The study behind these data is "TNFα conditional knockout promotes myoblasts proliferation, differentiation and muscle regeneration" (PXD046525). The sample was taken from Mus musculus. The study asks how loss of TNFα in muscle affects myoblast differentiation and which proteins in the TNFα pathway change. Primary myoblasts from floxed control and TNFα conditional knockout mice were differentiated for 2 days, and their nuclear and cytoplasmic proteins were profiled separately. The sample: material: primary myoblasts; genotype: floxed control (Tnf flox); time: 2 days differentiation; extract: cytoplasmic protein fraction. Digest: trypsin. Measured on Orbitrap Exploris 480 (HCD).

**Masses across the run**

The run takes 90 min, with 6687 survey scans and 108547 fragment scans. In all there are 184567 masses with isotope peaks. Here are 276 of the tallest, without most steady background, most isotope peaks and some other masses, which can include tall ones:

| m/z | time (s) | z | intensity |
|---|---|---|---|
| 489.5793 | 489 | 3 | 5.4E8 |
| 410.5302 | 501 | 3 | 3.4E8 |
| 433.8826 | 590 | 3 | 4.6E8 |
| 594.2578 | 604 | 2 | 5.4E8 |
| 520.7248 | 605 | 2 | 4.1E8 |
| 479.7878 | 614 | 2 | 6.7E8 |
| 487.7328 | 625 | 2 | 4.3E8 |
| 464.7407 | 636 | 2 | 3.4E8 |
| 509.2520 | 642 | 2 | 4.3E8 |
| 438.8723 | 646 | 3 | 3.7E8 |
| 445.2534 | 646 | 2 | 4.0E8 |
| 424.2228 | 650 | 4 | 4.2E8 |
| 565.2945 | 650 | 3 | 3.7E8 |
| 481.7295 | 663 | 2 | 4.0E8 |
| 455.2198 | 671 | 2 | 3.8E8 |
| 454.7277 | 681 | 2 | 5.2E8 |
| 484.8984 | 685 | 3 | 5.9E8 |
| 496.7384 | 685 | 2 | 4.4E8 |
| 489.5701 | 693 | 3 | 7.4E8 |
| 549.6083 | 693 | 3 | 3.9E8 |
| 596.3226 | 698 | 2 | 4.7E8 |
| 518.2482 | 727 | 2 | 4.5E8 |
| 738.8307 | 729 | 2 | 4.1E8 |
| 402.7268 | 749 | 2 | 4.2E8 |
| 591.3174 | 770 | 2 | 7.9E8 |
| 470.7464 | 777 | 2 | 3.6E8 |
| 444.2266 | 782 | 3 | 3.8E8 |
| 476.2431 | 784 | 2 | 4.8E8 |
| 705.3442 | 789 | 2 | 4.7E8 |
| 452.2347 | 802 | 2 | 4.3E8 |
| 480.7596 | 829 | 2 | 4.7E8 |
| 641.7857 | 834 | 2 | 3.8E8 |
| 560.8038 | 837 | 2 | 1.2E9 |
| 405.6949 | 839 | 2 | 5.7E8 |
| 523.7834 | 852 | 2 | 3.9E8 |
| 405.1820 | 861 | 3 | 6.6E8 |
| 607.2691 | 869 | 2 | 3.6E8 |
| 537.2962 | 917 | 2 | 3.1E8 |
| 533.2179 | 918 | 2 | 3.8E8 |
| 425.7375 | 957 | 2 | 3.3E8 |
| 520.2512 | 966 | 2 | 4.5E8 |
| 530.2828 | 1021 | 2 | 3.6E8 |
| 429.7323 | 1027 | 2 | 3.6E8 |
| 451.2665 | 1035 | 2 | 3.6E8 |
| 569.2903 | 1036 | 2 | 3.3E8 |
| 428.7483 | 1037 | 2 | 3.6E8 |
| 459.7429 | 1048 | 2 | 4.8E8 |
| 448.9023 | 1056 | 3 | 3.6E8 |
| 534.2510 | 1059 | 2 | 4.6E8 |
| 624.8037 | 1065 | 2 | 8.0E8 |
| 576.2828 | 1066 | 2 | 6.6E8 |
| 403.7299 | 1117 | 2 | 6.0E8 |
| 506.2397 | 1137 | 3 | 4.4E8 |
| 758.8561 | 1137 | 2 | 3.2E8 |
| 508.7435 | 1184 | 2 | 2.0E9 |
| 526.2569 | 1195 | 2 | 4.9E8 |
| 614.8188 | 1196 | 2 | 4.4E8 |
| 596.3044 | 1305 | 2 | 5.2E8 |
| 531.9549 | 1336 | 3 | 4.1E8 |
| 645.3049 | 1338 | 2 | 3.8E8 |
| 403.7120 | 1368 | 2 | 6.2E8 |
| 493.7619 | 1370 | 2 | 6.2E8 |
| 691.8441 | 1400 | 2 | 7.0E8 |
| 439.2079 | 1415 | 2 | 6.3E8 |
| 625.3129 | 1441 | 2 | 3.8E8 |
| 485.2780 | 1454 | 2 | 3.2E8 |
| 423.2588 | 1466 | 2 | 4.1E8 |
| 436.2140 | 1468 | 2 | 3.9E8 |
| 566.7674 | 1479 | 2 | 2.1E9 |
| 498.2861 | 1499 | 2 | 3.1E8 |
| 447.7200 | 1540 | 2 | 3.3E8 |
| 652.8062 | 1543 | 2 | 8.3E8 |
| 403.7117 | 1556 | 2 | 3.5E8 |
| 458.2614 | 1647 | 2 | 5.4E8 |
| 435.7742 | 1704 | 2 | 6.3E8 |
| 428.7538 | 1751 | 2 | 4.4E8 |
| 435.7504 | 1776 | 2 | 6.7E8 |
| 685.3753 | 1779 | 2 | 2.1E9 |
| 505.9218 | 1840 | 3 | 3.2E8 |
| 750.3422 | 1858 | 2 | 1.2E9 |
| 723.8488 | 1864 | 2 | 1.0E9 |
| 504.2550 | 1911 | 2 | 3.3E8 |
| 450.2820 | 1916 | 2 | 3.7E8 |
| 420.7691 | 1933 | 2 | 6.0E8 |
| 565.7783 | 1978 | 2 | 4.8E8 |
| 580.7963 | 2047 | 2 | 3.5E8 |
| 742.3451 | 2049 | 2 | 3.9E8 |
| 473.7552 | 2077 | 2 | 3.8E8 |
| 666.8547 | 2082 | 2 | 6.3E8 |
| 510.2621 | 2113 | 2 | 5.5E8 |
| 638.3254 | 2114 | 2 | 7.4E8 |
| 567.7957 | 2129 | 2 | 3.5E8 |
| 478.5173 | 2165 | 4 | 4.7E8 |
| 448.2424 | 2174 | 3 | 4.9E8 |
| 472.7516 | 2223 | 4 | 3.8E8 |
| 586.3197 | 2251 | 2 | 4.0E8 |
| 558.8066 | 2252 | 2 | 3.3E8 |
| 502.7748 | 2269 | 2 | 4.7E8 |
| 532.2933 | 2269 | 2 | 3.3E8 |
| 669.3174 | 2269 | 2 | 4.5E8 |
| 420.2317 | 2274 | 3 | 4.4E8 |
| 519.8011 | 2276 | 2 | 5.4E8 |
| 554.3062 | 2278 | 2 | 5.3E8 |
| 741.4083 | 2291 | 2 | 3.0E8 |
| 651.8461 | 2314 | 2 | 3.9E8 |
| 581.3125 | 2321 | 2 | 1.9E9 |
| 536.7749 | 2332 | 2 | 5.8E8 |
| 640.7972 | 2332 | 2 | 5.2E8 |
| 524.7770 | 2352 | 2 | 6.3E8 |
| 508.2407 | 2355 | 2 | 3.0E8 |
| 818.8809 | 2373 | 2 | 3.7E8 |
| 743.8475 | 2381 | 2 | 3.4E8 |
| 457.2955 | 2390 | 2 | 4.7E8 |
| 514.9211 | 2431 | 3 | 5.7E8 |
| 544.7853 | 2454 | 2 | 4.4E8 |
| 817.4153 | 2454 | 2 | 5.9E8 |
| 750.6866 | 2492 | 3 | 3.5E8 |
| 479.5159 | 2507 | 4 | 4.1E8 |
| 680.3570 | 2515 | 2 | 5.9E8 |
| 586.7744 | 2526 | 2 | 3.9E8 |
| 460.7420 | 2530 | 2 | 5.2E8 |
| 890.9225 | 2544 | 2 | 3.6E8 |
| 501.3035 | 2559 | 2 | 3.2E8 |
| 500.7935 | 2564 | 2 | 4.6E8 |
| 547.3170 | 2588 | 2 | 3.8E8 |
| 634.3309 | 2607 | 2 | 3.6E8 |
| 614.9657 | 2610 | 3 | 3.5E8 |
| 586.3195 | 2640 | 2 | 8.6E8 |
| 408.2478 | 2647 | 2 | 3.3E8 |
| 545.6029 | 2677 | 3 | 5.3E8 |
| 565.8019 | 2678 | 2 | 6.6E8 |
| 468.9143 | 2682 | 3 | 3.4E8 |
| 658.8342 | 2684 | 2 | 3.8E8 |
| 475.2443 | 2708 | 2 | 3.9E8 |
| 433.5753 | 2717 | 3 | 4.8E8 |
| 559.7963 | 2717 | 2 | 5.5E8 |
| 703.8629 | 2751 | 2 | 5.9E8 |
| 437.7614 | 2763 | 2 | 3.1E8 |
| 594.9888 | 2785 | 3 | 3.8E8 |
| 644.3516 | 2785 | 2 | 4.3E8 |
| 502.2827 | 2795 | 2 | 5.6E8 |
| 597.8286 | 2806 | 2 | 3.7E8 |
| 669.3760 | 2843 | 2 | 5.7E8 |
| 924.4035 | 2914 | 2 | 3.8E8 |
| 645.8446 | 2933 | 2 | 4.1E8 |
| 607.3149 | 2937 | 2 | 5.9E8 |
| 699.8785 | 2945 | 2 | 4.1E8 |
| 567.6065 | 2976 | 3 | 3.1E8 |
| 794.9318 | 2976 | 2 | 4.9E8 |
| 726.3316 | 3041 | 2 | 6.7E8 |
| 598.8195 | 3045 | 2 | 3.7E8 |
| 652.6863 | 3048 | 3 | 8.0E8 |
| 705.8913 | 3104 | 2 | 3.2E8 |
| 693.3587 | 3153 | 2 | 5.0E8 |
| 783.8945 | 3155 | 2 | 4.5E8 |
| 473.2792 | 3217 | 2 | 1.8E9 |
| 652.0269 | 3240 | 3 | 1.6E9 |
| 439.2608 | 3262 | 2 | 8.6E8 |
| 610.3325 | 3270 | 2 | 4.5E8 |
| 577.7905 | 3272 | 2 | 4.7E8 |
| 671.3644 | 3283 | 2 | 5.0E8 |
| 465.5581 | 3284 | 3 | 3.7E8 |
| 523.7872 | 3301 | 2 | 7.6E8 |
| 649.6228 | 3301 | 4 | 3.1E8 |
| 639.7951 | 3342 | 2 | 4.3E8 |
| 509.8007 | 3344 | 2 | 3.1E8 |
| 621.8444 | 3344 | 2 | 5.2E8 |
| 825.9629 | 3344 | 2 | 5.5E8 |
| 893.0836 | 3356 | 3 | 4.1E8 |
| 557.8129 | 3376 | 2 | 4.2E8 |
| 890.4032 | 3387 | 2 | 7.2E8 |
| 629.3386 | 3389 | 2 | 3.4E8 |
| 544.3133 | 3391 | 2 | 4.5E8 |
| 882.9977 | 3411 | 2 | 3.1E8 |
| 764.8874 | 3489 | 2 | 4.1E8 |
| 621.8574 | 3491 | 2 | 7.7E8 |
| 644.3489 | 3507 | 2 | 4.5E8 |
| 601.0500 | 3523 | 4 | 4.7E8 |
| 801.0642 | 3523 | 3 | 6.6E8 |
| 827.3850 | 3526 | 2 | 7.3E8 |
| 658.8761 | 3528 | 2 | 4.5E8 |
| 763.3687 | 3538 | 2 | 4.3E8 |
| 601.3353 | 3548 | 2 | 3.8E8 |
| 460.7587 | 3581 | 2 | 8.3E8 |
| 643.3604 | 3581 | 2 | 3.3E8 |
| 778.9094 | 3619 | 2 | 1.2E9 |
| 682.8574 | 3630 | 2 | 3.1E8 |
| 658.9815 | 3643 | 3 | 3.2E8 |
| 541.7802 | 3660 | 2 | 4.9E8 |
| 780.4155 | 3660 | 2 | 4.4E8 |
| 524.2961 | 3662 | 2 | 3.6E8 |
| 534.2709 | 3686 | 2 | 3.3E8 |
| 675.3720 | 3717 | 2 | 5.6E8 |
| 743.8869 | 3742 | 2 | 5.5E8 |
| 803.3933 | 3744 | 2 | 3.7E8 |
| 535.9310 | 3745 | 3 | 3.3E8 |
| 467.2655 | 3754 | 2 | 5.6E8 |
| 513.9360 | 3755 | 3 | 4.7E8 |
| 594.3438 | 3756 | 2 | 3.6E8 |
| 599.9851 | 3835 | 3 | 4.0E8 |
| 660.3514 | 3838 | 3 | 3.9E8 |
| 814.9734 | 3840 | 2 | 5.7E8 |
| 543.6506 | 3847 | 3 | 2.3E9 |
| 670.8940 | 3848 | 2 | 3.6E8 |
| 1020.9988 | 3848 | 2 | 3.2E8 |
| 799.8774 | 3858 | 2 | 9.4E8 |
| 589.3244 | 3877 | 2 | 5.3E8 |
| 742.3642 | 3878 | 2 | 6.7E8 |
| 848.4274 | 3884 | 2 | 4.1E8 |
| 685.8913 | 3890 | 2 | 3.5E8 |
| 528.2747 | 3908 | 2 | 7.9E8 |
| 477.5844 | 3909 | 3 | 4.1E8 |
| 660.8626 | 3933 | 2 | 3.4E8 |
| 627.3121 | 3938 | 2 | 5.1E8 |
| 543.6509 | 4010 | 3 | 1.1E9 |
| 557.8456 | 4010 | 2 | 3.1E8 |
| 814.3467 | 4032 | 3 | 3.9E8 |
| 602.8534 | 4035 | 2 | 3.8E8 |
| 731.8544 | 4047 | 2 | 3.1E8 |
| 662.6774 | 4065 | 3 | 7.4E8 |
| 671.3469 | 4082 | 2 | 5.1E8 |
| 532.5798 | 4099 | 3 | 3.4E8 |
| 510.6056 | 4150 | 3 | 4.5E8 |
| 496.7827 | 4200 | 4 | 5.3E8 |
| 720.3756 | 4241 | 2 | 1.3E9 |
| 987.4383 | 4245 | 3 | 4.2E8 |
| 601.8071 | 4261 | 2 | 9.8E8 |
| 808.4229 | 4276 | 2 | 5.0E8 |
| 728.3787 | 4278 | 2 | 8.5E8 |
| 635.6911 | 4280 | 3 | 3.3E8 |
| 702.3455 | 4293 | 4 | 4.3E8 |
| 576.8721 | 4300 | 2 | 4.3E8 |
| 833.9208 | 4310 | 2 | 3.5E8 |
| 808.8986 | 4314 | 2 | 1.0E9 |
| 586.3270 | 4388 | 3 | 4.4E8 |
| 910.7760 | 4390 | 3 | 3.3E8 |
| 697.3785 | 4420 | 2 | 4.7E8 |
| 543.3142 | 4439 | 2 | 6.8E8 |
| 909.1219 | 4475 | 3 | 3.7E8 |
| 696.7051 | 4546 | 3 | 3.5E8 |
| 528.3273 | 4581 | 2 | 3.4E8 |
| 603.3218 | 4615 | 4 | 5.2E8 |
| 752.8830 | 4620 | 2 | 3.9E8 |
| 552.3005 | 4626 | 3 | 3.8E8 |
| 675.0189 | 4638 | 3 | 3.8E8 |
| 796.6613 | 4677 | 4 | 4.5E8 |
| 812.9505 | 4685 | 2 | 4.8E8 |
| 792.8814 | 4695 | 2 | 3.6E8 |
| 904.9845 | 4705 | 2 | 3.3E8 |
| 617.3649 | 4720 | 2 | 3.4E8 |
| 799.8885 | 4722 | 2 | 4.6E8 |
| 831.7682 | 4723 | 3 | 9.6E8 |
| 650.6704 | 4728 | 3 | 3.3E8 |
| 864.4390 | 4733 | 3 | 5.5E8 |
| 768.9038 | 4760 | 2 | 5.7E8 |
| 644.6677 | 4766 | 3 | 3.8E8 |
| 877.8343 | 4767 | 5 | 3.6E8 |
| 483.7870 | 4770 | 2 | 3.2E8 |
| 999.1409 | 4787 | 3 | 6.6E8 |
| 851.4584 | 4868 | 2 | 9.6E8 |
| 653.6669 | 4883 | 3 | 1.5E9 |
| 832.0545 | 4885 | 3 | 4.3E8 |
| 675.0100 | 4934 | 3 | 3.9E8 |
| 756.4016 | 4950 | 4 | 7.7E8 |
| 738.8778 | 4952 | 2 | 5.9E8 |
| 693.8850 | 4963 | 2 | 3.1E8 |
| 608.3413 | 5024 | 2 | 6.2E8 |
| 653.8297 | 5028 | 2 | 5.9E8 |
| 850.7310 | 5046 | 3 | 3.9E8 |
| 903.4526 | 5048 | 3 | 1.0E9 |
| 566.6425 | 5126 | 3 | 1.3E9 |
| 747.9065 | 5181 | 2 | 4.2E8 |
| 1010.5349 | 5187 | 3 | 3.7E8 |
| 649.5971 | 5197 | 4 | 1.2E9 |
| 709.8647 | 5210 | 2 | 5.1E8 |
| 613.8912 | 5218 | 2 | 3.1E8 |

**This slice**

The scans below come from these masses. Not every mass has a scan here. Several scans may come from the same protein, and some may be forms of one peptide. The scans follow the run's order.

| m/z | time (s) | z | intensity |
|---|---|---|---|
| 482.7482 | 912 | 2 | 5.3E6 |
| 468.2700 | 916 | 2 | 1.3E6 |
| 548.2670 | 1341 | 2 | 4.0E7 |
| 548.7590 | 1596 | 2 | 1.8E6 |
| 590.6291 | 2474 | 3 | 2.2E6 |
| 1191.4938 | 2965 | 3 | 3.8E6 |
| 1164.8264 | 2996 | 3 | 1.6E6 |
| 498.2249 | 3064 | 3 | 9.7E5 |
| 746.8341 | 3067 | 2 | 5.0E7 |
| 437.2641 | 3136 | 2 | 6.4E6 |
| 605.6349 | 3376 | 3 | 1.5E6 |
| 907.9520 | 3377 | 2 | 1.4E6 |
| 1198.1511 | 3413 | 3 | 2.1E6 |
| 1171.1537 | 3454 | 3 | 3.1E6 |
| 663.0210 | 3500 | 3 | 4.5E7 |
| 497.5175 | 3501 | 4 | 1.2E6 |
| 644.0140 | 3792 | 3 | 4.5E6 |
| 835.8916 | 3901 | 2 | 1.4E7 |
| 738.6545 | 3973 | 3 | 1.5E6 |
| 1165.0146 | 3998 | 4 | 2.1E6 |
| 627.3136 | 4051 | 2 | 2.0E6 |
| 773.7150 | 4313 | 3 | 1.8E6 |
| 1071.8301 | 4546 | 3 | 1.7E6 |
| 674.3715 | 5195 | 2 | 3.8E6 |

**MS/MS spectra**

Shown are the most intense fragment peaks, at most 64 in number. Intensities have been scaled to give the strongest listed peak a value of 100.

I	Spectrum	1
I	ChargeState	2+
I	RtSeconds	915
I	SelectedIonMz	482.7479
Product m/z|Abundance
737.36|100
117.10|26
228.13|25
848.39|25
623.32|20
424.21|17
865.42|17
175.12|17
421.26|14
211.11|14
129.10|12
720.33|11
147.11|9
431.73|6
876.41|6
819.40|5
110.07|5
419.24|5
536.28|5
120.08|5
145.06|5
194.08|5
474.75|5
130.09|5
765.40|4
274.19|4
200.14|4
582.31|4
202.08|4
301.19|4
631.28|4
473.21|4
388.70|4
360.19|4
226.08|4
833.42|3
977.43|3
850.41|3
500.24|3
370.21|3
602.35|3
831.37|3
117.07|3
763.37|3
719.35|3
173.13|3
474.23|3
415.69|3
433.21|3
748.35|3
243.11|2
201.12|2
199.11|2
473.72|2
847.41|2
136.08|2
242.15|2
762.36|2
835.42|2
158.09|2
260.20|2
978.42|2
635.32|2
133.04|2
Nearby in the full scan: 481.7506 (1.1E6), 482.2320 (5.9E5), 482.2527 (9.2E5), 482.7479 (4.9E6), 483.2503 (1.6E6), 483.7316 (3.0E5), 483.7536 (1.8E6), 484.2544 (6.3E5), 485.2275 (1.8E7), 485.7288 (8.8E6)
Peptide matches:
  VQNSDFVR [0.99]
Source protein: Peptidyl-prolyl cis-trans isomerase FKBP10 (Fkbp10, Q61576)
Peak annotations:
120.08	immonium F
158.09	y1-17
175.12	y1
200.14	a2
202.08	NS internal
211.11	b2-17
228.13	b2
243.11	QN internal
274.19	y2
421.26	y3
424.21	y7-18^2
433.21	y7^2
474.23	precursor-17^2
536.28	y4
623.32	y5
719.35	y6-18
720.33	y6-17
737.36	y6
847.41	y7-18
848.39	y7-17
865.42	y7

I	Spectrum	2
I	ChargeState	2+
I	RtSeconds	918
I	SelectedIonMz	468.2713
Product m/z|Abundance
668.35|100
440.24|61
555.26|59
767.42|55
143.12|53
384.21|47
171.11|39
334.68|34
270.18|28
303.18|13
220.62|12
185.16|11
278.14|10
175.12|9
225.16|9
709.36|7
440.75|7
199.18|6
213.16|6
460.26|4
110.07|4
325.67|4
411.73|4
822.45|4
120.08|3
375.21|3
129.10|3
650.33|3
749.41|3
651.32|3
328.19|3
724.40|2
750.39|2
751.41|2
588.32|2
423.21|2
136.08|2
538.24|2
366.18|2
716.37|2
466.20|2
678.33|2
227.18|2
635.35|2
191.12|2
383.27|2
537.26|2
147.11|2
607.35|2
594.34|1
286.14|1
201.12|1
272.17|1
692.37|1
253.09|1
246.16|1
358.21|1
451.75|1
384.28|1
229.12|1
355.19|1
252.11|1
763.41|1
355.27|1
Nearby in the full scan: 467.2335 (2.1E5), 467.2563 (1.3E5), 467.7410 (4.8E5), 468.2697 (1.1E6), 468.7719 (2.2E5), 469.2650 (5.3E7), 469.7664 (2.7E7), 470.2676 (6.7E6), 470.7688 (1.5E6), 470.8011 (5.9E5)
Peptide matches:
  LLDVHNPK [0.75]
Source protein: Peptidyl-prolyl cis-trans isomerase FKBP10 (Fkbp10, Q61576), if the peptide is right
Peak annotations:
110.07	immonium H
129.10	y1-18
147.11	y1
199.18	a2
227.18	b2
355.19	y6^2
358.21	y3
411.73	y7^2
594.34	y5
709.36	y6
822.45	y7

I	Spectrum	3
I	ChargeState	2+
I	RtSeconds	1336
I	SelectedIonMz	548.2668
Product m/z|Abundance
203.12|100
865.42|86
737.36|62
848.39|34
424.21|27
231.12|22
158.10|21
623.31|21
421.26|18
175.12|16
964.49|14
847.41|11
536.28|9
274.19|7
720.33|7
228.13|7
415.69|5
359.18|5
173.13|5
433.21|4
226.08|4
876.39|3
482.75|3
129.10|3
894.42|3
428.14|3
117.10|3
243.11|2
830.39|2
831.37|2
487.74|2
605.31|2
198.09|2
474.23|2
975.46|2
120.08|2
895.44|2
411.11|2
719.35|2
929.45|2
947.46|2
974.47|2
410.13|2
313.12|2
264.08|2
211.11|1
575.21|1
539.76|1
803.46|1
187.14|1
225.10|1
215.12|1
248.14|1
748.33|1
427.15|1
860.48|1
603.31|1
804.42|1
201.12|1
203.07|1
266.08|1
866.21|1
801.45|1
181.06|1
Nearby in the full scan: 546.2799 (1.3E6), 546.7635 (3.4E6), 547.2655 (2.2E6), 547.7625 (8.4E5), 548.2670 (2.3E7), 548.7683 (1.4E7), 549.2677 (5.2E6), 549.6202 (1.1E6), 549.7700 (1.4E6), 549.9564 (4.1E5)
Compared with scan 1, this peptide measures about 131.04 Da heavier. The peaks in common include scan 1's y1, y2, y3, y4, y5, y6, y7 and y7^2. Moved by the same mass: scan 1's b2 to 359.18 (b3 here).
Peptide matches:
  MVQNSDFVR [0.99]
Source protein: Peptidyl-prolyl cis-trans isomerase FKBP10 (Fkbp10, Q61576)
Peak annotations:
120.08	immonium F
175.12	y1
203.12	a2
215.12	QN-28 internal
228.13	VQ internal
231.12	b2
243.11	QN internal
274.19	y2
359.18	b3
421.26	y3
424.21	y7-18^2
433.21	y7^2
474.23	y8-17^2
482.75	y8^2
536.28	y4
605.31	y5-18
623.31	y5
719.35	y6-18
720.33	y6-17
737.36	y6
847.41	y7-18
848.39	y7-17
865.42	y7
947.46	y8-17
964.49	y8

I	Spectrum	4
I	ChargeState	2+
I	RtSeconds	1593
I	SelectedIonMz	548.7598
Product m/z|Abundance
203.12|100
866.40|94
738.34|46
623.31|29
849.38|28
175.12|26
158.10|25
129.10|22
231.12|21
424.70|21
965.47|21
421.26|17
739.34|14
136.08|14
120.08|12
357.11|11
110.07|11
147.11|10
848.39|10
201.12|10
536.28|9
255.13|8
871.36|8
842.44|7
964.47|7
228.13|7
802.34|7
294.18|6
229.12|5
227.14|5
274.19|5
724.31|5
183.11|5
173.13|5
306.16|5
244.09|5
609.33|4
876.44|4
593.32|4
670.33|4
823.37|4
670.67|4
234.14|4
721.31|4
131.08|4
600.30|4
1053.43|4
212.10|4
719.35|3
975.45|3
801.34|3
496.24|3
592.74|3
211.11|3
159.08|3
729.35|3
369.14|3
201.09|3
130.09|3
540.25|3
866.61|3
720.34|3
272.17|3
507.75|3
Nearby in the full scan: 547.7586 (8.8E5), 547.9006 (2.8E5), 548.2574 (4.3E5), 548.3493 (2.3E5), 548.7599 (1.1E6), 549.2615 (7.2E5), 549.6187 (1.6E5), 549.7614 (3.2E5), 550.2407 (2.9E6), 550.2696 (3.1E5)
Relative to scan 3, the neutral mass is about 0.99 Da heavier. Recurring here: scan 3's b2, y1, y2, y3, y4 and y5. Shifted by that mass: scan 3's y6 to 738.34, y7 to 866.40, y8 to 965.47.
Peptide matches:
  MVQN[+0.9840]SDFVR [0.99]
Source protein: Peptidyl-prolyl cis-trans isomerase FKBP10 (Fkbp10, Q61576)
Peak annotations:
120.08	immonium F
175.12	y1
203.12	a2
228.13	VQ internal
231.12	b2
244.09	QN[+0.9840] internal
274.19	y2
421.26	y3
424.70	y7-18^2
536.28	y4
540.25	precursor-17^2
623.31	y5
720.34	y6-18
721.31	y6-17
738.34	y6
848.39	y7-18
849.38	y7-17
866.40	y7
965.47	y8

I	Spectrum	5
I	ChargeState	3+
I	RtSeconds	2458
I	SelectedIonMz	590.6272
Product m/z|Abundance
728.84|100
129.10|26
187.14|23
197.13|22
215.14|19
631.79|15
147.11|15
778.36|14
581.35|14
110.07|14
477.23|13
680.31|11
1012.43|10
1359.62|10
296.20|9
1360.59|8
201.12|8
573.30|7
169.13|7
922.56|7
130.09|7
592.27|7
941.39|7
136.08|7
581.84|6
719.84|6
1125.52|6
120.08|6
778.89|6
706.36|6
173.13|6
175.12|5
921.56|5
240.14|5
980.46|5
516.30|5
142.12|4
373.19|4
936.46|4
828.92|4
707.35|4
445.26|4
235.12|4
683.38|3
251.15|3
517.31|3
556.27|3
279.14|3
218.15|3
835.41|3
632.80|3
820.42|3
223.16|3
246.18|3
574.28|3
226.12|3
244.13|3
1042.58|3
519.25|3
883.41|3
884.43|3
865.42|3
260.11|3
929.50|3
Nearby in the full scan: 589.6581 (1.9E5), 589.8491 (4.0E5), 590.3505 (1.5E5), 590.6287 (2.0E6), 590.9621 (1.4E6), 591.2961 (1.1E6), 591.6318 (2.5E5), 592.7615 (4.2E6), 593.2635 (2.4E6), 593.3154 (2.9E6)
Peptide matches:
  ITVPPHLAYGEN[+0.9840]GTGDK [0.98]
Source protein: Peptidyl-prolyl cis-trans isomerase FKBP10 (Fkbp10, Q61576)
Peak annotations:
110.07	immonium H
129.10	y1-18
130.09	y1-17
136.08	immonium Y
147.11	y1
173.13	TV-28 internal
187.14	a2
197.13	b2-18
201.12	TV internal
215.14	b2
223.16	HL-28 internal
235.12	PH internal
244.13	y2-18
251.15	HL internal
296.20	b3-18
445.26	PPHL internal
477.23	y5
516.30	b10-18^2
592.27	y6
631.79	y12^2
680.31	y13^2
719.84	y14-18^2
728.84	y14^2
778.36	y15^2
941.39	y9
1012.43	y10
1125.52	y11
1359.62	y13

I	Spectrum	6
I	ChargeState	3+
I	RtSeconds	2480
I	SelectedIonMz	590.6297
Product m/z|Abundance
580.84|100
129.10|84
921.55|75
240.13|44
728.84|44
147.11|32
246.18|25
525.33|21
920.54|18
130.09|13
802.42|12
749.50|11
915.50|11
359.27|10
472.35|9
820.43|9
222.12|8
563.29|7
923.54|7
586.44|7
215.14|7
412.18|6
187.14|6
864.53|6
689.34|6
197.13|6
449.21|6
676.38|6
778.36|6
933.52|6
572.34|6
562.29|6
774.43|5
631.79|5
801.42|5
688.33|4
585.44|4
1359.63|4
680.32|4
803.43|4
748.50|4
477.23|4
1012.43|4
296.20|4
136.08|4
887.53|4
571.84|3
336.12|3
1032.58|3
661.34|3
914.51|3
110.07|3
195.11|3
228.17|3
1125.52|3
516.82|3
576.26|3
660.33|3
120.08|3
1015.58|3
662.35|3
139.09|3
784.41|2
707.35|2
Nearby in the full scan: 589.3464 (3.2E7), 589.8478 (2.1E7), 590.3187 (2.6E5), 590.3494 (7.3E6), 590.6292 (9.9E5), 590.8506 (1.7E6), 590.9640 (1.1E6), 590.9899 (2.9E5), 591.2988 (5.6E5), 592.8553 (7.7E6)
The same precursor as scan 5 and at about the same time. The peaks in common include that scan's y5, y10, y11, y12^2, y13, y13^2, y14^2 and y15^2.
Peptide matches:
  ITVPPHLAYGEN[+0.9840]GTGDK [0.90]
Source protein: Peptidyl-prolyl cis-trans isomerase FKBP10 (Fkbp10, Q61576)
Peak annotations:
110.07	immonium H
129.10	y1-18
130.09	y1-17
136.08	immonium Y
147.11	y1
187.14	a2
197.13	b2-18
215.14	b2
296.20	b3-18
477.23	y5
631.79	y12^2
680.32	y13^2
728.84	y14^2
778.36	y15^2
1012.43	y10
1125.52	y11
1359.63	y13

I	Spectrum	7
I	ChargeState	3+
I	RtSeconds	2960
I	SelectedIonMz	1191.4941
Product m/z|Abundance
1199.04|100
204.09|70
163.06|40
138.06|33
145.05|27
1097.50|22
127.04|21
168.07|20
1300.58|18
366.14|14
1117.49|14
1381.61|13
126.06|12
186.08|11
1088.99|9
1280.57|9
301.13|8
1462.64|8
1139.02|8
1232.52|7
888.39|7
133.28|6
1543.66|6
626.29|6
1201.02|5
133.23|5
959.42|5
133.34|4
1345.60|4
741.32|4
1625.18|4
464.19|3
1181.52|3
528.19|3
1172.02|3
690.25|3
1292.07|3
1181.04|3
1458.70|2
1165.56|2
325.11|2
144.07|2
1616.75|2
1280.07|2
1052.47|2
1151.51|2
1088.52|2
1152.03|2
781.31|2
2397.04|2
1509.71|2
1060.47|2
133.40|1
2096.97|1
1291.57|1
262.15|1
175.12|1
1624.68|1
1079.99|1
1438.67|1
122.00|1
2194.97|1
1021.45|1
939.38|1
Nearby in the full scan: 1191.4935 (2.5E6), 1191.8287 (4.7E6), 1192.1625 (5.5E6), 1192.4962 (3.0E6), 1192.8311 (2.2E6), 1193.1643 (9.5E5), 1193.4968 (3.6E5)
Peptide matches:
  YHYN[+1378.4757]GTLLDGTAFDNSYSR [0.90]
Source protein: Peptidyl-prolyl cis-trans isomerase FKBP10 (Fkbp10, Q61576)
Peak annotations:
138.06	oxonium HexNAc fragment
144.07	oxonium HexNAc fragment
168.07	oxonium HexNAc-2H2O
175.12	y1
186.08	oxonium HexNAc-H2O
204.09	oxonium HexNAc
262.15	y2
301.13	b2
366.14	oxonium HexHexNAc
464.19	b3
528.19	oxonium Hex2HexNAc
626.29	y5
741.32	y6
888.39	y7
959.42	y8
1060.47	y9
1097.50	Y0^2
1117.49	y10
1199.04	Y1^2
1232.52	y11
1300.58	Y2^2
1345.60	y12
1381.61	Y3^2
1458.70	y13
1462.64	Y4^2
1543.66	Y5^2
1616.75	y15

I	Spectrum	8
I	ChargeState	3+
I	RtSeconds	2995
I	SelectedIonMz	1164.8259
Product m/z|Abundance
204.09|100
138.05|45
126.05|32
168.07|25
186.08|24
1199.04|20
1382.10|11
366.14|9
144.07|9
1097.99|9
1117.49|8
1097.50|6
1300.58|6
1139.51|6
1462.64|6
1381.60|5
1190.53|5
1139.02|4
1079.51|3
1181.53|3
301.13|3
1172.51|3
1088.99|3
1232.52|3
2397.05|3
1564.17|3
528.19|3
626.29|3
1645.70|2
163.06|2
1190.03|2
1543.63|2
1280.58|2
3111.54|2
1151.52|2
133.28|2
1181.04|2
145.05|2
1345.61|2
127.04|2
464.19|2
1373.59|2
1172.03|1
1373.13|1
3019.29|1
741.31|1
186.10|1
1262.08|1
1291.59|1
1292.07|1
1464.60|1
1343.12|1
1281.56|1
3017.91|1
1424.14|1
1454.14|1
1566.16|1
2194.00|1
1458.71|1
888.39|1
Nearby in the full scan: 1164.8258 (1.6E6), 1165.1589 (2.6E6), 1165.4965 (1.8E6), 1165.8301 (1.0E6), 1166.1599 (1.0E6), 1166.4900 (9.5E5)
Peptide matches:
  YHYN[+1298.4760]GTLLDGTAFDNSYSR [0.90]
Source protein: Peptidyl-prolyl cis-trans isomerase FKBP10 (Fkbp10, Q61576)
Peak annotations:
138.05	oxonium HexNAc fragment
144.07	oxonium HexNAc fragment
168.07	oxonium HexNAc-2H2O
186.08	oxonium HexNAc-H2O
204.09	oxonium HexNAc
301.13	b2
366.14	oxonium HexHexNAc
464.19	b3
528.19	oxonium Hex2HexNAc
626.29	y5
741.31	y6
888.39	y7
1097.50	Y0^2
1117.49	y10
1199.04	Y1^2
1232.52	y11
1300.58	Y2^2
1345.61	y12
1381.60	Y3^2
1382.10	Y3^2 isotope
1458.71	y13
1462.64	Y4^2
1543.63	Y5^2
2194.00	Y0
2397.05	Y1

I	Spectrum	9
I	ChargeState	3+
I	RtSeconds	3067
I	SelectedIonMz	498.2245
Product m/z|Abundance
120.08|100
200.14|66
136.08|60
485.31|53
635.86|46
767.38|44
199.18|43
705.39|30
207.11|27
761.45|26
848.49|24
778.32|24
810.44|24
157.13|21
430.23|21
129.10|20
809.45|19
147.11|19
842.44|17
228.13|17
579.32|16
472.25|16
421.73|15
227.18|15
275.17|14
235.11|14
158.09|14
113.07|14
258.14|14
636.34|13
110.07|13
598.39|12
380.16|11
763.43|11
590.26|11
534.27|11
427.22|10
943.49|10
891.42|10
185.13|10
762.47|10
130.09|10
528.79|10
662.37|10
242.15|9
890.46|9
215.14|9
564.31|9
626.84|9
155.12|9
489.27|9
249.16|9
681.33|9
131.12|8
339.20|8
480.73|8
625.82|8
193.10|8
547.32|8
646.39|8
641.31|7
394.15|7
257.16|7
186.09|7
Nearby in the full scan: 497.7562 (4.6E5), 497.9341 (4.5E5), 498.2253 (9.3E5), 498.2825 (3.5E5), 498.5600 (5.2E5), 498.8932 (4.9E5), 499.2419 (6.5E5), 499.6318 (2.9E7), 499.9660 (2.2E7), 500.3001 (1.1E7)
Peptide matches:
  GMDQGLLGMC[+57.0215]PGEK [0.90]
Source protein: Peptidyl-prolyl cis-trans isomerase FKBP10 (Fkbp10, Q61576)
Peak annotations:
129.10	y1-18
130.09	y1-17
147.11	y1
258.14	y2-18
430.23	y4
590.26	y5
778.32	y7

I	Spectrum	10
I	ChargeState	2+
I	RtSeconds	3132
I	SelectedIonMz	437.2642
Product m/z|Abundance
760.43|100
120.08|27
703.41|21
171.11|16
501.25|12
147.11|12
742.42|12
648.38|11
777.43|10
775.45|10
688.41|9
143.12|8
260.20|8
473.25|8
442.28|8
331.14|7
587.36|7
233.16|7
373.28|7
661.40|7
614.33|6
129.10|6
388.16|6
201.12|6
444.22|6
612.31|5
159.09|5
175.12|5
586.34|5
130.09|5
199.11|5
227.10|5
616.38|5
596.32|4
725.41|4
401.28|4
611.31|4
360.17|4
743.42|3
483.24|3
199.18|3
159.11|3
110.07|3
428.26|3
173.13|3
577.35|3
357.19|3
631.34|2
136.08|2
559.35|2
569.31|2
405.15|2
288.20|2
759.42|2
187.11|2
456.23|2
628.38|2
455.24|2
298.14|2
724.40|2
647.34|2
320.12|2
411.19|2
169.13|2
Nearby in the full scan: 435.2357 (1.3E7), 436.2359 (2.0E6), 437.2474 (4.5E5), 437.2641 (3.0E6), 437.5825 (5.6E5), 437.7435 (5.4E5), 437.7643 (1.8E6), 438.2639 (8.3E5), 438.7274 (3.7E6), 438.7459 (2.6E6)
Peptide matches:
  IGSGWLIK [0.99]
Source protein: Peptidyl-prolyl cis-trans isomerase FKBP10 (Fkbp10, Q61576)
Peak annotations:
129.10	y1-18
130.09	y1-17
143.12	a2
147.11	y1
159.09	immonium W
171.11	b2
260.20	y2
331.14	SGW internal
357.19	GWL internal
373.28	y3
388.16	GSGW internal
428.26	precursor-18^2
444.22	SGWL internal
473.25	a5
483.24	b5-18
501.25	b5
559.35	y4
586.34	a6
596.32	b6-18
614.33	b6
616.38	y5
703.41	y6
742.42	y7-18
760.43	y7

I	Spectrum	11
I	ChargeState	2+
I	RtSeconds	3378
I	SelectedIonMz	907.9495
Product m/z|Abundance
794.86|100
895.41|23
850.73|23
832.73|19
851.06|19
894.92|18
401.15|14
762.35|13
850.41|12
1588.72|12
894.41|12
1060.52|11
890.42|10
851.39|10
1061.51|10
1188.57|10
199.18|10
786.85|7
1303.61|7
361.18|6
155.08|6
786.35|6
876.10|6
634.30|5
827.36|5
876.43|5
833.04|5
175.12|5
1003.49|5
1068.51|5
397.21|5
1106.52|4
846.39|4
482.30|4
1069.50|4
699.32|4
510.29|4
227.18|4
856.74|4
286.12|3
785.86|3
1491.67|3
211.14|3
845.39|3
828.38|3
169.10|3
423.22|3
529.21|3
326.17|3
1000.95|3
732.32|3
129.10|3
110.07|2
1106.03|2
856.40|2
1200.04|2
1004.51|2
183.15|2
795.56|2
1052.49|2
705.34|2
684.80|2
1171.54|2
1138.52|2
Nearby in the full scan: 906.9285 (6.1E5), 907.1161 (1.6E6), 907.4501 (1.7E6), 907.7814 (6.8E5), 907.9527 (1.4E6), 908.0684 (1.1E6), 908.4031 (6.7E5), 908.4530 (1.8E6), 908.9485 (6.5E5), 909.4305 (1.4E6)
Peptide matches:
  IIPGMDQGLQGAC[+57.0215]IGER [0.99]
Source protein: Peptidyl-prolyl cis-trans isomerase FKBP10 (Fkbp10, Q61576)
Peak annotations:
155.08	PG internal
175.12	y1
183.15	IP-28 internal
199.18	a2
211.14	IP internal
227.18	b2
286.12	PGM internal
361.18	y3
401.15	PGMD internal
529.21	PGMDQ internal
634.30	y5
705.34	y6
762.35	y7
785.86	y15-18^2
786.35	y15-17^2
786.85	y15-17^2 isotope
794.86	y15^2
851.39	y16^2
890.42	y8
1003.49	y9
1060.52	y10
1171.54	y11-17
1188.57	y11
1303.61	y12
1491.67	y14
1588.72	y15

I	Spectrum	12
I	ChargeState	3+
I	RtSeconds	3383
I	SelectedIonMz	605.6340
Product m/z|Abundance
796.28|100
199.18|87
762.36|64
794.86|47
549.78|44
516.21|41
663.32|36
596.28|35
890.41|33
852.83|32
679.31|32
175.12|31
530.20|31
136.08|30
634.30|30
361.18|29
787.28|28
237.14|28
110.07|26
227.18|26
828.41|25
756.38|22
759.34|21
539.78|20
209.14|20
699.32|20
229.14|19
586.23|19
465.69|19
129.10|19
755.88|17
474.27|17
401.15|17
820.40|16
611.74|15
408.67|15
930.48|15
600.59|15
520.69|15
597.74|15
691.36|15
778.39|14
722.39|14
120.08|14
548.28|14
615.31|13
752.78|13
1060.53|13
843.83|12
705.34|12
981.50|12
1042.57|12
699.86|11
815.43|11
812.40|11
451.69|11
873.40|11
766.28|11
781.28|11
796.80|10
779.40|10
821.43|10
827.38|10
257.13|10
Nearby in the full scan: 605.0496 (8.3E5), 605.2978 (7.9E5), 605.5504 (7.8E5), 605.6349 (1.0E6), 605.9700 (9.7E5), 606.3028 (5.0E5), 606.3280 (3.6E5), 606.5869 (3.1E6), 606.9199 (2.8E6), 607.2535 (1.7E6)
The same neutral mass as scan 11, at another charge and at about the same time. The peaks in common include that scan's y1, y3, y5, y6, y7, y8, y10 and y15^2.
Peptide matches:
  IIPGMDQGLQGAC[+57.0215]IGER [0.99]
Source protein: Peptidyl-prolyl cis-trans isomerase FKBP10 (Fkbp10, Q61576)
Peak annotations:
175.12	y1
199.18	a2
227.18	b2
361.18	y3
401.15	PGMD internal
474.27	y4
586.23	PGMDQG internal
634.30	y5
705.34	y6
762.36	y7
794.86	y15^2
812.40	b8
890.41	y8
1060.53	y10

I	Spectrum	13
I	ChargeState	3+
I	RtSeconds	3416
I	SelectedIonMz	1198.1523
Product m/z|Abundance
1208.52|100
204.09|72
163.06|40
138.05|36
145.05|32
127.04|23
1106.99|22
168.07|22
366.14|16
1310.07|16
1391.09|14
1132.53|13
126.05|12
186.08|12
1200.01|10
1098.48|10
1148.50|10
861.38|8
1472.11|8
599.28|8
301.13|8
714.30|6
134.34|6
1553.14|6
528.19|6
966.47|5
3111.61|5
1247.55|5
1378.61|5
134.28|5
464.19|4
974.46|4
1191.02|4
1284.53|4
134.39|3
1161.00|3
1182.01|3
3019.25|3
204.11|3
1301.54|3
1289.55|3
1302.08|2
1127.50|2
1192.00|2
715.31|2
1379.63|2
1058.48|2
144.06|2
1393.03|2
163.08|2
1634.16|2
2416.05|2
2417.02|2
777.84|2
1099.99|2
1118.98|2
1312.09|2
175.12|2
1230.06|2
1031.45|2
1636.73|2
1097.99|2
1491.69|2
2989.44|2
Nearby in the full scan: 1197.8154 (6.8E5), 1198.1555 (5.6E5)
Peptide matches:
  YHYN[+1378.4757]GSLMDGTLFDSSYSR via the M+1 peak [0.90]
Source protein: Peptidyl-prolyl cis-trans isomerase FKBP10 (Fkbp10, Q61576)
Peak annotations:
138.05	oxonium HexNAc fragment
144.06	oxonium HexNAc fragment
168.07	oxonium HexNAc-2H2O
175.12	y1
186.08	oxonium HexNAc-H2O
204.09	oxonium HexNAc
301.13	b2
366.14	oxonium HexHexNAc
464.19	b3
528.19	oxonium Hex2HexNAc
599.28	y5
714.30	y6
861.38	y7
974.46	y8
1058.48	y9-17
1106.99	Y0^2
1132.53	y10
1208.52	Y1^2
1247.55	y11
1310.07	Y2^2
1378.61	y12
1391.09	Y3^2
1472.11	Y4^2
1491.69	y13
1553.14	Y5^2
2416.05	Y1

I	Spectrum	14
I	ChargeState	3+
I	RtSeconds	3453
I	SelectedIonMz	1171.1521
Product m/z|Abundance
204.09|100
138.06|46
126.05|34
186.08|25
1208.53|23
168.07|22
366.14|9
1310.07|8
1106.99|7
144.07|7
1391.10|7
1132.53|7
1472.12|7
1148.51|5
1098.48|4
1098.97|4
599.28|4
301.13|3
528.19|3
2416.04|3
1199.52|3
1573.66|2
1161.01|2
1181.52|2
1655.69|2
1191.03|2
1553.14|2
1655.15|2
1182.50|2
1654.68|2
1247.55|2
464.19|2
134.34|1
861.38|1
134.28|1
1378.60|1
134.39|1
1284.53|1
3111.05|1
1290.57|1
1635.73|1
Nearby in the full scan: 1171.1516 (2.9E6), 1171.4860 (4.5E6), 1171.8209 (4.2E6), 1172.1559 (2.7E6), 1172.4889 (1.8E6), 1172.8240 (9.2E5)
Peptide matches:
  YHYN[+1298.4760]GSLMDGTLFDSSYSR [0.90]
Source protein: Peptidyl-prolyl cis-trans isomerase FKBP10 (Fkbp10, Q61576)
Peak annotations:
138.06	oxonium HexNAc fragment
144.07	oxonium HexNAc fragment
168.07	oxonium HexNAc-2H2O
186.08	oxonium HexNAc-H2O
204.09	oxonium HexNAc
301.13	b2
366.14	oxonium HexHexNAc
464.19	b3
528.19	oxonium Hex2HexNAc
599.28	y5
861.38	y7
1106.99	Y0^2
1132.53	y10
1208.53	Y1^2
1247.55	y11
1310.07	Y2^2
1378.60	y12
1391.10	Y3^2
1472.12	Y4^2
1553.14	Y5^2
1635.73	y15
2416.04	Y1

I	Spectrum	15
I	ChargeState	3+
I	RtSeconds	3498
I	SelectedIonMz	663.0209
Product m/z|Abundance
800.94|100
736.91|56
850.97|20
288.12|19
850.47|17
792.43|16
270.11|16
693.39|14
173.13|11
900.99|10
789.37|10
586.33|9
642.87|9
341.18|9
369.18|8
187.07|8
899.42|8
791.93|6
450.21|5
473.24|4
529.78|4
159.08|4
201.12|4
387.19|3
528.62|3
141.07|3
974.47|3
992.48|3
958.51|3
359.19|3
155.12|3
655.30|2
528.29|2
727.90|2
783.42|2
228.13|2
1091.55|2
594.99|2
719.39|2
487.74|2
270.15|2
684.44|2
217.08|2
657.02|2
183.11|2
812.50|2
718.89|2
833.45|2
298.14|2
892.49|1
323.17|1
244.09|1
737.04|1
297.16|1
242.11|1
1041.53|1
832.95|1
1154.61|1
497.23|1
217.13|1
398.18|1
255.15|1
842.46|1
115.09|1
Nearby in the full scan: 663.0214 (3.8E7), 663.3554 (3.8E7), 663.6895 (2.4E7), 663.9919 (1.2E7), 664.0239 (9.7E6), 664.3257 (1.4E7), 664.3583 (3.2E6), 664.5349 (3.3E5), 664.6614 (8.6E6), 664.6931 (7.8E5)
Peptide matches:
  ADTVQSTILLRPPYC[+57.0215]PR [0.99]
Source protein: Peptidyl-prolyl cis-trans isomerase FKBP10 (Fkbp10, Q61576)
Peak annotations:
159.08	a2
173.13	TV-28 internal
183.11	TV-18 internal
187.07	b2
201.12	TV internal
217.08	DT internal
228.13	VQ internal
255.15	y2-17
270.11	b3-18
288.12	b3
298.14	y4^2
359.19	a4
369.18	b4-18
387.19	b4
473.24	y7^2
529.78	y8^2
586.33	y9^2
642.87	y10^2
657.02	precursor-18^3
693.39	y11^2
727.90	y12-18^2
736.91	y12^2
789.37	y6
791.93	y13-18^2
792.43	y13-17^2
800.94	y13^2
850.47	y14^2
850.97	y14^2 isotope
892.49	y15-17^2
900.99	y15^2
958.51	y16^2
1041.53	y8-17
1154.61	y9-17

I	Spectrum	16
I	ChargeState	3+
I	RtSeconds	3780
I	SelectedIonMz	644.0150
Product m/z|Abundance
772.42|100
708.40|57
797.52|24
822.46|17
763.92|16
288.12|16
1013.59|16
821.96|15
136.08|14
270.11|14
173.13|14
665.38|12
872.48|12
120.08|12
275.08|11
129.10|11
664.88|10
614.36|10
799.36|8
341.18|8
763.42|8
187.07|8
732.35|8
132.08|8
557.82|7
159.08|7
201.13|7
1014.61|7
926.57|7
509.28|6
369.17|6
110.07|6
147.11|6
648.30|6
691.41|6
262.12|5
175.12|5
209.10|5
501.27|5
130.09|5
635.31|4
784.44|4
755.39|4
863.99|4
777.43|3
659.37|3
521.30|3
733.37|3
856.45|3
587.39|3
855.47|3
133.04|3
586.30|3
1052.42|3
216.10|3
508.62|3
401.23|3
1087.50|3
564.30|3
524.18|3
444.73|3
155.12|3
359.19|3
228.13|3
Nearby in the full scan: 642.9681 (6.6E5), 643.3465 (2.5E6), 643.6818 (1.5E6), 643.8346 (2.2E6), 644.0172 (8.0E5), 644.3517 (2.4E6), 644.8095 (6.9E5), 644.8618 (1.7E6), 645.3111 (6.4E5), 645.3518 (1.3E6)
Compared with scan 15, the neutral mass is about 57.02 Da lighter. Shared peaks include scan 15's b2 and b3. Shifted by that mass, divided by the ion's charge: scan 15's y6 to 732.35, y7^2 to 444.73, y8^2 to 501.27, y9^2 to 557.82, y10^2 to 614.36.
Peptide matches:
  ADTVQSTILLRPPYCPR [0.99]
Source protein: Peptidyl-prolyl cis-trans isomerase FKBP10 (Fkbp10, Q61576)
Peak annotations:
136.08	immonium Y
159.08	a2
173.13	TV-28 internal
175.12	y1
187.07	b2
201.13	TV internal
216.10	QS internal
228.13	VQ internal
270.11	b3-18
288.12	b3
369.17	b4-18
444.73	y7^2
501.27	y8^2
557.82	y9^2
614.36	y10^2
664.88	y11^2
665.38	y11^2 isotope
708.40	y12^2
732.35	y6
763.42	y13-18^2
763.92	y13-17^2
772.42	y13^2
821.96	y14^2
822.46	y14^2 isotope
872.48	y15^2

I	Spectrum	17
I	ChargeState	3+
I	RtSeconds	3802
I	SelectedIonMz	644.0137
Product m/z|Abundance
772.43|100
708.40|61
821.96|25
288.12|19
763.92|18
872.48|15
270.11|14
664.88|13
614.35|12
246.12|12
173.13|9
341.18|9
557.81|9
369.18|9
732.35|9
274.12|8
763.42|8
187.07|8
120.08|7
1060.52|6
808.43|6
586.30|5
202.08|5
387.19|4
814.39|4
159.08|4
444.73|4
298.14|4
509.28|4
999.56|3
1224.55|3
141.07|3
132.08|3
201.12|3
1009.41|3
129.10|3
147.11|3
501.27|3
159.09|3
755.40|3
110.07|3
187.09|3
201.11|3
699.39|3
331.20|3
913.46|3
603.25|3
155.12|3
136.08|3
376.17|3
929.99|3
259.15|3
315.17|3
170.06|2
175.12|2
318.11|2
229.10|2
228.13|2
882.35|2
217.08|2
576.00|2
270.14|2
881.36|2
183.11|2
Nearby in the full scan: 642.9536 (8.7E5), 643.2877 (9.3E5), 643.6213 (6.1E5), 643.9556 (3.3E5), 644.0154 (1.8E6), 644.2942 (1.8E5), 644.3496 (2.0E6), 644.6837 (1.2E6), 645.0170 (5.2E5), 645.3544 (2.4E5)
The same precursor as scan 16 and at about the same time. Recurring here: that scan's y8^2, y9^2, y10^2, y11^2, y12^2, y13^2, y14^2 and y15^2.
Peptide matches:
  ADTVQSTILLRPPYCPR [0.99]
Source protein: Peptidyl-prolyl cis-trans isomerase FKBP10 (Fkbp10, Q61576)
Peak annotations:
136.08	immonium Y
159.08	a2
173.13	TV-28 internal
175.12	y1
183.11	TV-18 internal
187.07	b2
201.12	TV internal
217.08	DT internal
228.13	VQ internal
270.11	b3-18
288.12	b3
315.17	VQS internal
369.18	b4-18
387.19	b4
444.73	y7^2
501.27	y8^2
557.81	y9^2
614.35	y10^2
664.88	y11^2
699.39	y12-18^2
708.40	y12^2
732.35	y6
763.42	y13-18^2
763.92	y13-17^2
772.43	y13^2
821.96	y14^2
872.48	y15^2
929.99	y16^2

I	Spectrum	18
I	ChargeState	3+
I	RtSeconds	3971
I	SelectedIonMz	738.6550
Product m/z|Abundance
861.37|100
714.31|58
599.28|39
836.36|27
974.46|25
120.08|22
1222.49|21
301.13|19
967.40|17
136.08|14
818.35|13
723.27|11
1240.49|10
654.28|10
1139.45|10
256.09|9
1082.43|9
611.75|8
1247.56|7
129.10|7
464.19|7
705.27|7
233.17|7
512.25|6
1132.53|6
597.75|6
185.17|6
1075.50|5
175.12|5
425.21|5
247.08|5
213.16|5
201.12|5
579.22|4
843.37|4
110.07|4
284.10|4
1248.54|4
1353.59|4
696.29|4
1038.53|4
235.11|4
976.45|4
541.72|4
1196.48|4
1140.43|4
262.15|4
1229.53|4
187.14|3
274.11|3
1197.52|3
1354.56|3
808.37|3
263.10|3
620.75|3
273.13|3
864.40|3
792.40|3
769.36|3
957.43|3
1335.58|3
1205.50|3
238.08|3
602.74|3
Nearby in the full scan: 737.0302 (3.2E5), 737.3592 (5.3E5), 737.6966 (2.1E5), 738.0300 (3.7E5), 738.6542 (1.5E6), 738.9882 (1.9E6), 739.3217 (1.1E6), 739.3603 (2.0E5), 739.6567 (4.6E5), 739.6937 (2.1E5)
Peptide matches:
  YHYN[+0.9840]GSLMDGTLFDSSYSR [0.99]
Source protein: Peptidyl-prolyl cis-trans isomerase FKBP10 (Fkbp10, Q61576)
Peak annotations:
110.07	immonium H
120.08	immonium F
136.08	immonium Y
175.12	y1
201.12	SL internal
235.11	FD-28 internal
247.08	MD internal
256.09	DGT-18 internal
262.15	y2
263.10	FD internal
273.13	a2
274.11	DGT internal
301.13	b2
425.21	y3
464.19	b3
512.25	y4
541.72	b9^2
579.22	b4
599.28	y5
611.75	b11-18^2
620.75	b11^2
696.29	y6-18
705.27	b6-18
714.31	y6
723.27	b6
818.35	b7-18
836.36	b7
843.37	y7-18
861.37	y7
957.43	y8-17
967.40	b8
974.46	y8
1075.50	y9
1082.43	b9
1132.53	y10
1139.45	b10
1222.49	b11-18
1240.49	b11
1247.56	y11
1335.58	b12-18

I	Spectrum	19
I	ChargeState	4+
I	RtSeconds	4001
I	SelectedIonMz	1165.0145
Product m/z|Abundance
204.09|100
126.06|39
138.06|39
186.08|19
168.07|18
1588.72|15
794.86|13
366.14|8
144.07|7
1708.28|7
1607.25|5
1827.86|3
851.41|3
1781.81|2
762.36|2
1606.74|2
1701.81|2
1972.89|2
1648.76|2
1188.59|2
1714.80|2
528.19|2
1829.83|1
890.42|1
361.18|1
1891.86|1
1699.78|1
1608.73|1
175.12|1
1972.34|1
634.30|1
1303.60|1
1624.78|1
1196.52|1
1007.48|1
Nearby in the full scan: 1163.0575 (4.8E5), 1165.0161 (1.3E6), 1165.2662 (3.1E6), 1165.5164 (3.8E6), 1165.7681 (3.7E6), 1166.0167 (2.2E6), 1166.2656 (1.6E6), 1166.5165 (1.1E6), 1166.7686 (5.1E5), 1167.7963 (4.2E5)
Peptide matches: unidentified

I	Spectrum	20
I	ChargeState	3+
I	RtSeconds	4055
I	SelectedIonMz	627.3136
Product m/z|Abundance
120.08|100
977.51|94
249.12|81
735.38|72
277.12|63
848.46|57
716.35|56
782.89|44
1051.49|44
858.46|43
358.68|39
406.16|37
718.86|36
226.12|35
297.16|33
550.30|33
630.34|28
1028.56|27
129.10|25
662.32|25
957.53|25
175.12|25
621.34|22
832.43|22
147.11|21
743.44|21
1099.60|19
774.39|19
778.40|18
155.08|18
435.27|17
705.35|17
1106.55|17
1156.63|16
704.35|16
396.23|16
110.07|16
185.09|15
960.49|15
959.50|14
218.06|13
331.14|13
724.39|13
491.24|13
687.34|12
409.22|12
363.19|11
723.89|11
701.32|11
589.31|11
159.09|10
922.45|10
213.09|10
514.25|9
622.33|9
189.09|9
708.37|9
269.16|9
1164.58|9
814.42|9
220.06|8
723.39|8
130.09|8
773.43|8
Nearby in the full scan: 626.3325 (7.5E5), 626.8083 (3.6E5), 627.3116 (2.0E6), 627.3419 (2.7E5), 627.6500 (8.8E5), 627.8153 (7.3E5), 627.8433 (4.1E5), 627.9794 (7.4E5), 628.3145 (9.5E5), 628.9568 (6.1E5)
Peptide matches:
  DTVQLETLELPQGC[+57.0215]VR with a sodium ion in place of a proton (+21.982 Da); the site is not settled [0.90]
Source protein: Peptidyl-prolyl cis-trans isomerase FKBP10 (Fkbp10, Q61576)
Peak annotations:
175.12	y1
189.09	a2
358.68	y6^2
396.23	LPQG internal
491.24	y4
662.32	y11^2
716.35	y6
718.86	y12^2
774.39	y13-17^2
782.89	y13^2
832.43	y14^2
922.45	b8
1051.49	b9
1164.58	b10

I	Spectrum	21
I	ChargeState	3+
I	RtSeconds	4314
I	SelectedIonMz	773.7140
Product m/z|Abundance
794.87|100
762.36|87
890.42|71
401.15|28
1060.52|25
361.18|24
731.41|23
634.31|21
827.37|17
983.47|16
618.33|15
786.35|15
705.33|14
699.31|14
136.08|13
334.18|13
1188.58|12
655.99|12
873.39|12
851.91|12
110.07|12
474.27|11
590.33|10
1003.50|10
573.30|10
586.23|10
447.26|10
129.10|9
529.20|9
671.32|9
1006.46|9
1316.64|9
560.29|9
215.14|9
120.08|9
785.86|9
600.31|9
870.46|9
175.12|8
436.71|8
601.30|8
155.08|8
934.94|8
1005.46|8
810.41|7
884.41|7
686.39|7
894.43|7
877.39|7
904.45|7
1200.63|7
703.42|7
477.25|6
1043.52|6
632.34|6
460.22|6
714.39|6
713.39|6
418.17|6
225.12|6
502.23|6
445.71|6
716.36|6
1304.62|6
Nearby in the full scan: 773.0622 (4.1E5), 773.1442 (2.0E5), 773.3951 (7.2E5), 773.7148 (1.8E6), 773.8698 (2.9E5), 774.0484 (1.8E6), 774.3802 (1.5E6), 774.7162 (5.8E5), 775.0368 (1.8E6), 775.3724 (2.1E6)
Against scan 11, the neutral mass is about 504.24 Da heavier. Shared peaks include that scan's y5, y6, y7, y8, y9, y10, y11 and y15^2. Moved by the same mass: scan 11's b2 to 731.41 (b7 here).
Peptide matches:
  VGQGYIIPGMDQGLQGAC[+57.0215]IGER [0.99]
Source protein: Peptidyl-prolyl cis-trans isomerase FKBP10 (Fkbp10, Q61576)
Peak annotations:
129.10	a2
136.08	immonium Y
155.08	PG internal
175.12	y1
334.18	GYI internal
361.18	y3
401.15	PGMD internal
436.71	y8-18^2
445.71	y8^2
447.26	GYII internal
474.27	y4
586.23	PGMDQG internal
590.33	a6
600.31	b6-18
601.30	b6-17
618.33	b6
634.31	y5
705.33	y6
713.39	b7-18
714.39	b7-17
731.41	b7
762.36	y7
785.86	y15-18^2
786.35	y15-17^2
794.87	y15^2
873.39	y8-17
890.42	y8
1003.50	y9
1060.52	y10
1188.58	y11
1316.64	b13

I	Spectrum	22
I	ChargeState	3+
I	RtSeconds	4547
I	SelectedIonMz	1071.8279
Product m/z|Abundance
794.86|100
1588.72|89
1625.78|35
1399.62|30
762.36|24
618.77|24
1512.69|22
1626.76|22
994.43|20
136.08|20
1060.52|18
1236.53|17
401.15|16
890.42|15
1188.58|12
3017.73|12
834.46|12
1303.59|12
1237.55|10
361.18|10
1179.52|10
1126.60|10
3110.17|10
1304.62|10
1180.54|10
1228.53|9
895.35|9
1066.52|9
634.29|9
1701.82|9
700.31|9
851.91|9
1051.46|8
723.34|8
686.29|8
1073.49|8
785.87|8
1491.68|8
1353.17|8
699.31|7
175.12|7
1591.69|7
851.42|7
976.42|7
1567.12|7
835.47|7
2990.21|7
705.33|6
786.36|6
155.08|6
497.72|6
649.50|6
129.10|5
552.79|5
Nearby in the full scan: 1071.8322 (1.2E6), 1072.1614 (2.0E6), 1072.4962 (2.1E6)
Relative to scan 21, this peptide measures about 894.34 Da heavier. Shared peaks include that scan's y3, y5, y6, y7, y8, y10, y11 and y15^2. Moved by the same mass: that scan's b6 to 1512.69 (b13 here), b7 to 1625.78 (b14 here).
Peptide matches:
  NHTYN[+0.9840]TYVGQGYIIPGMDQGLQGAC[+57.0215]IGER [0.55]
  N[+0.9840]HTYNTYVGQGYIIPGMDQGLQGAC[+57.0215]IGER [0.40]
Same sequence; the site is what is uncertain.
Source protein: Peptidyl-prolyl cis-trans isomerase FKBP10 (Fkbp10, Q61576)
Peak annotations (top candidate):
136.08	immonium Y
155.08	PG internal
175.12	y1
361.18	y3
401.15	PGMD internal
497.72	b8^2
618.77	b11^2
634.29	y5
700.31	b12^2
705.33	y6
762.36	y7
785.87	y15-18^2
786.36	y15-17^2
794.86	y15^2
851.42	y16^2
890.42	y8
895.35	b7
976.42	b8-18
994.43	b8
1051.46	b9
1060.52	y10
1073.49	y20-17^2
1179.52	b10
1188.58	y11
1236.53	b11
1303.59	y12
1491.68	y14
1512.69	b13
1588.72	y15
1625.78	b14
1701.82	y16

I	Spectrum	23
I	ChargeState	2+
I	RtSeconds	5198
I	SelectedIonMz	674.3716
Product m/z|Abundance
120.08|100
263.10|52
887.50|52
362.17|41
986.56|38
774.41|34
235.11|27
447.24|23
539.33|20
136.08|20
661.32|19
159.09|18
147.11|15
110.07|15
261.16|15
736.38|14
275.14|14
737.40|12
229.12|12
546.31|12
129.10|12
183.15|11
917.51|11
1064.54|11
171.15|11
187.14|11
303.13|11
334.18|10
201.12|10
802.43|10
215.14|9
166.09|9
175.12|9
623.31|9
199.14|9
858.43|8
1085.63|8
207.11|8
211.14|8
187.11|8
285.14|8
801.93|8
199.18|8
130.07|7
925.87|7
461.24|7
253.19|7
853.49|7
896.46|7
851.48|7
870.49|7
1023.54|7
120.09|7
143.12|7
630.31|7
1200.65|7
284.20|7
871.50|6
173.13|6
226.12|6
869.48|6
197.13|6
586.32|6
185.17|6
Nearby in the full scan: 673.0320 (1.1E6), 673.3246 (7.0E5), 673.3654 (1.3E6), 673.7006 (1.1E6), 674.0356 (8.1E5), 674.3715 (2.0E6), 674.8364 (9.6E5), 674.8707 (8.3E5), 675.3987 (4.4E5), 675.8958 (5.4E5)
Peptide matches:
  FDVVLLDVWNK [0.99]
Source protein: Peptidyl-prolyl cis-trans isomerase FKBP10 (Fkbp10, Q61576)
Peak annotations:
120.08	immonium F
129.10	y1-18
147.11	y1
159.09	immonium W
171.15	VV-28 internal
199.14	VV internal
201.12	LD-28 internal
229.12	LD internal
235.11	a2
261.16	y2
263.10	b2
334.18	a3
362.17	b3
447.24	y3
461.24	b4
546.31	y4
661.32	y5
774.41	y6
802.43	b7
869.48	y7-18
870.49	y7-17
887.50	y7
986.56	y8
1085.63	y9
1200.65	y10

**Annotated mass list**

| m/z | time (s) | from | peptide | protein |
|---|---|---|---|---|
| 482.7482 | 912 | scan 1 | VQNSDFVR | Fkbp10 |
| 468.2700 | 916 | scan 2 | LLDVHNPK (uncertain) | Fkbp10, if the peptide is right |
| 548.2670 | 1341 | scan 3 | MVQNSDFVR | Fkbp10 |
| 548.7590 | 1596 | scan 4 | MVQN[+0.9840]SDFVR | Fkbp10 |
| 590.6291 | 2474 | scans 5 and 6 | ITVPPHLAYGEN[+0.9840]GTGDK | Fkbp10 |
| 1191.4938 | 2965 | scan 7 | YHYN[+1378.4757]GTLLDGTAFDNSYSR | Fkbp10 |
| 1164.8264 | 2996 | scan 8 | YHYN[+1298.4760]GTLLDGTAFDNSYSR | Fkbp10 |
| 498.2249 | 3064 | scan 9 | GMDQGLLGMC[+57.0215]PGEK | Fkbp10 |
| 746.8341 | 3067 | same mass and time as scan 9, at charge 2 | GMDQGLLGMC[+57.0215]PGEK | Fkbp10 |
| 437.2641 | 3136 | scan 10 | IGSGWLIK | Fkbp10 |
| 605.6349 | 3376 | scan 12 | IIPGMDQGLQGAC[+57.0215]IGER | Fkbp10 |
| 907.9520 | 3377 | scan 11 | IIPGMDQGLQGAC[+57.0215]IGER | Fkbp10 |
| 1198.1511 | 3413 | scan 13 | YHYN[+1378.4757]GSLMDGTLFDSSYSR via the M+1 peak | Fkbp10 |
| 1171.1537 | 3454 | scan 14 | YHYN[+1298.4760]GSLMDGTLFDSSYSR | Fkbp10 |
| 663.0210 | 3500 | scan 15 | ADTVQSTILLRPPYC[+57.0215]PR | Fkbp10 |
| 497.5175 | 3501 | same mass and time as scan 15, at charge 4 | ADTVQSTILLRPPYC[+57.0215]PR | Fkbp10 |
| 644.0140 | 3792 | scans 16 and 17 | ADTVQSTILLRPPYCPR | Fkbp10 |
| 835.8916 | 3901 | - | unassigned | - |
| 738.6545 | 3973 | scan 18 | YHYN[+0.9840]GSLMDGTLFDSSYSR | Fkbp10 |
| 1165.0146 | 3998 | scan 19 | unassigned | - |
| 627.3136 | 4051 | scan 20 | DTVQLETLELPQGC[+57.0215]VR with a sodium ion in place of a proton (+21.982 Da) (unlocalised) | Fkbp10 |
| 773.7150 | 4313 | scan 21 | VGQGYIIPGMDQGLQGAC[+57.0215]IGER | Fkbp10 |
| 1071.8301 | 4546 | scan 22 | NHTYN[+0.9840]TYVGQGYIIPGMDQGLQGAC[+57.0215]IGER (site uncertain) | Fkbp10 |
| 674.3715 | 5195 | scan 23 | FDVVLLDVWNK | Fkbp10 |

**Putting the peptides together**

- Scans 1, 3, 4, 5, 6, 7, 8, 9, 10, 11, 12, 13, 14, 15, 16, 17, 18, 20, 21, 22 and 23: 13 peptides of Peptidyl-prolyl cis-trans isomerase FKBP10 (Fkbp10, Q61576). These scans cover residues 141-196, 204-225, 265-280, 290-337 and 340-356 of its 581 residues. Scan 2 may belong here too.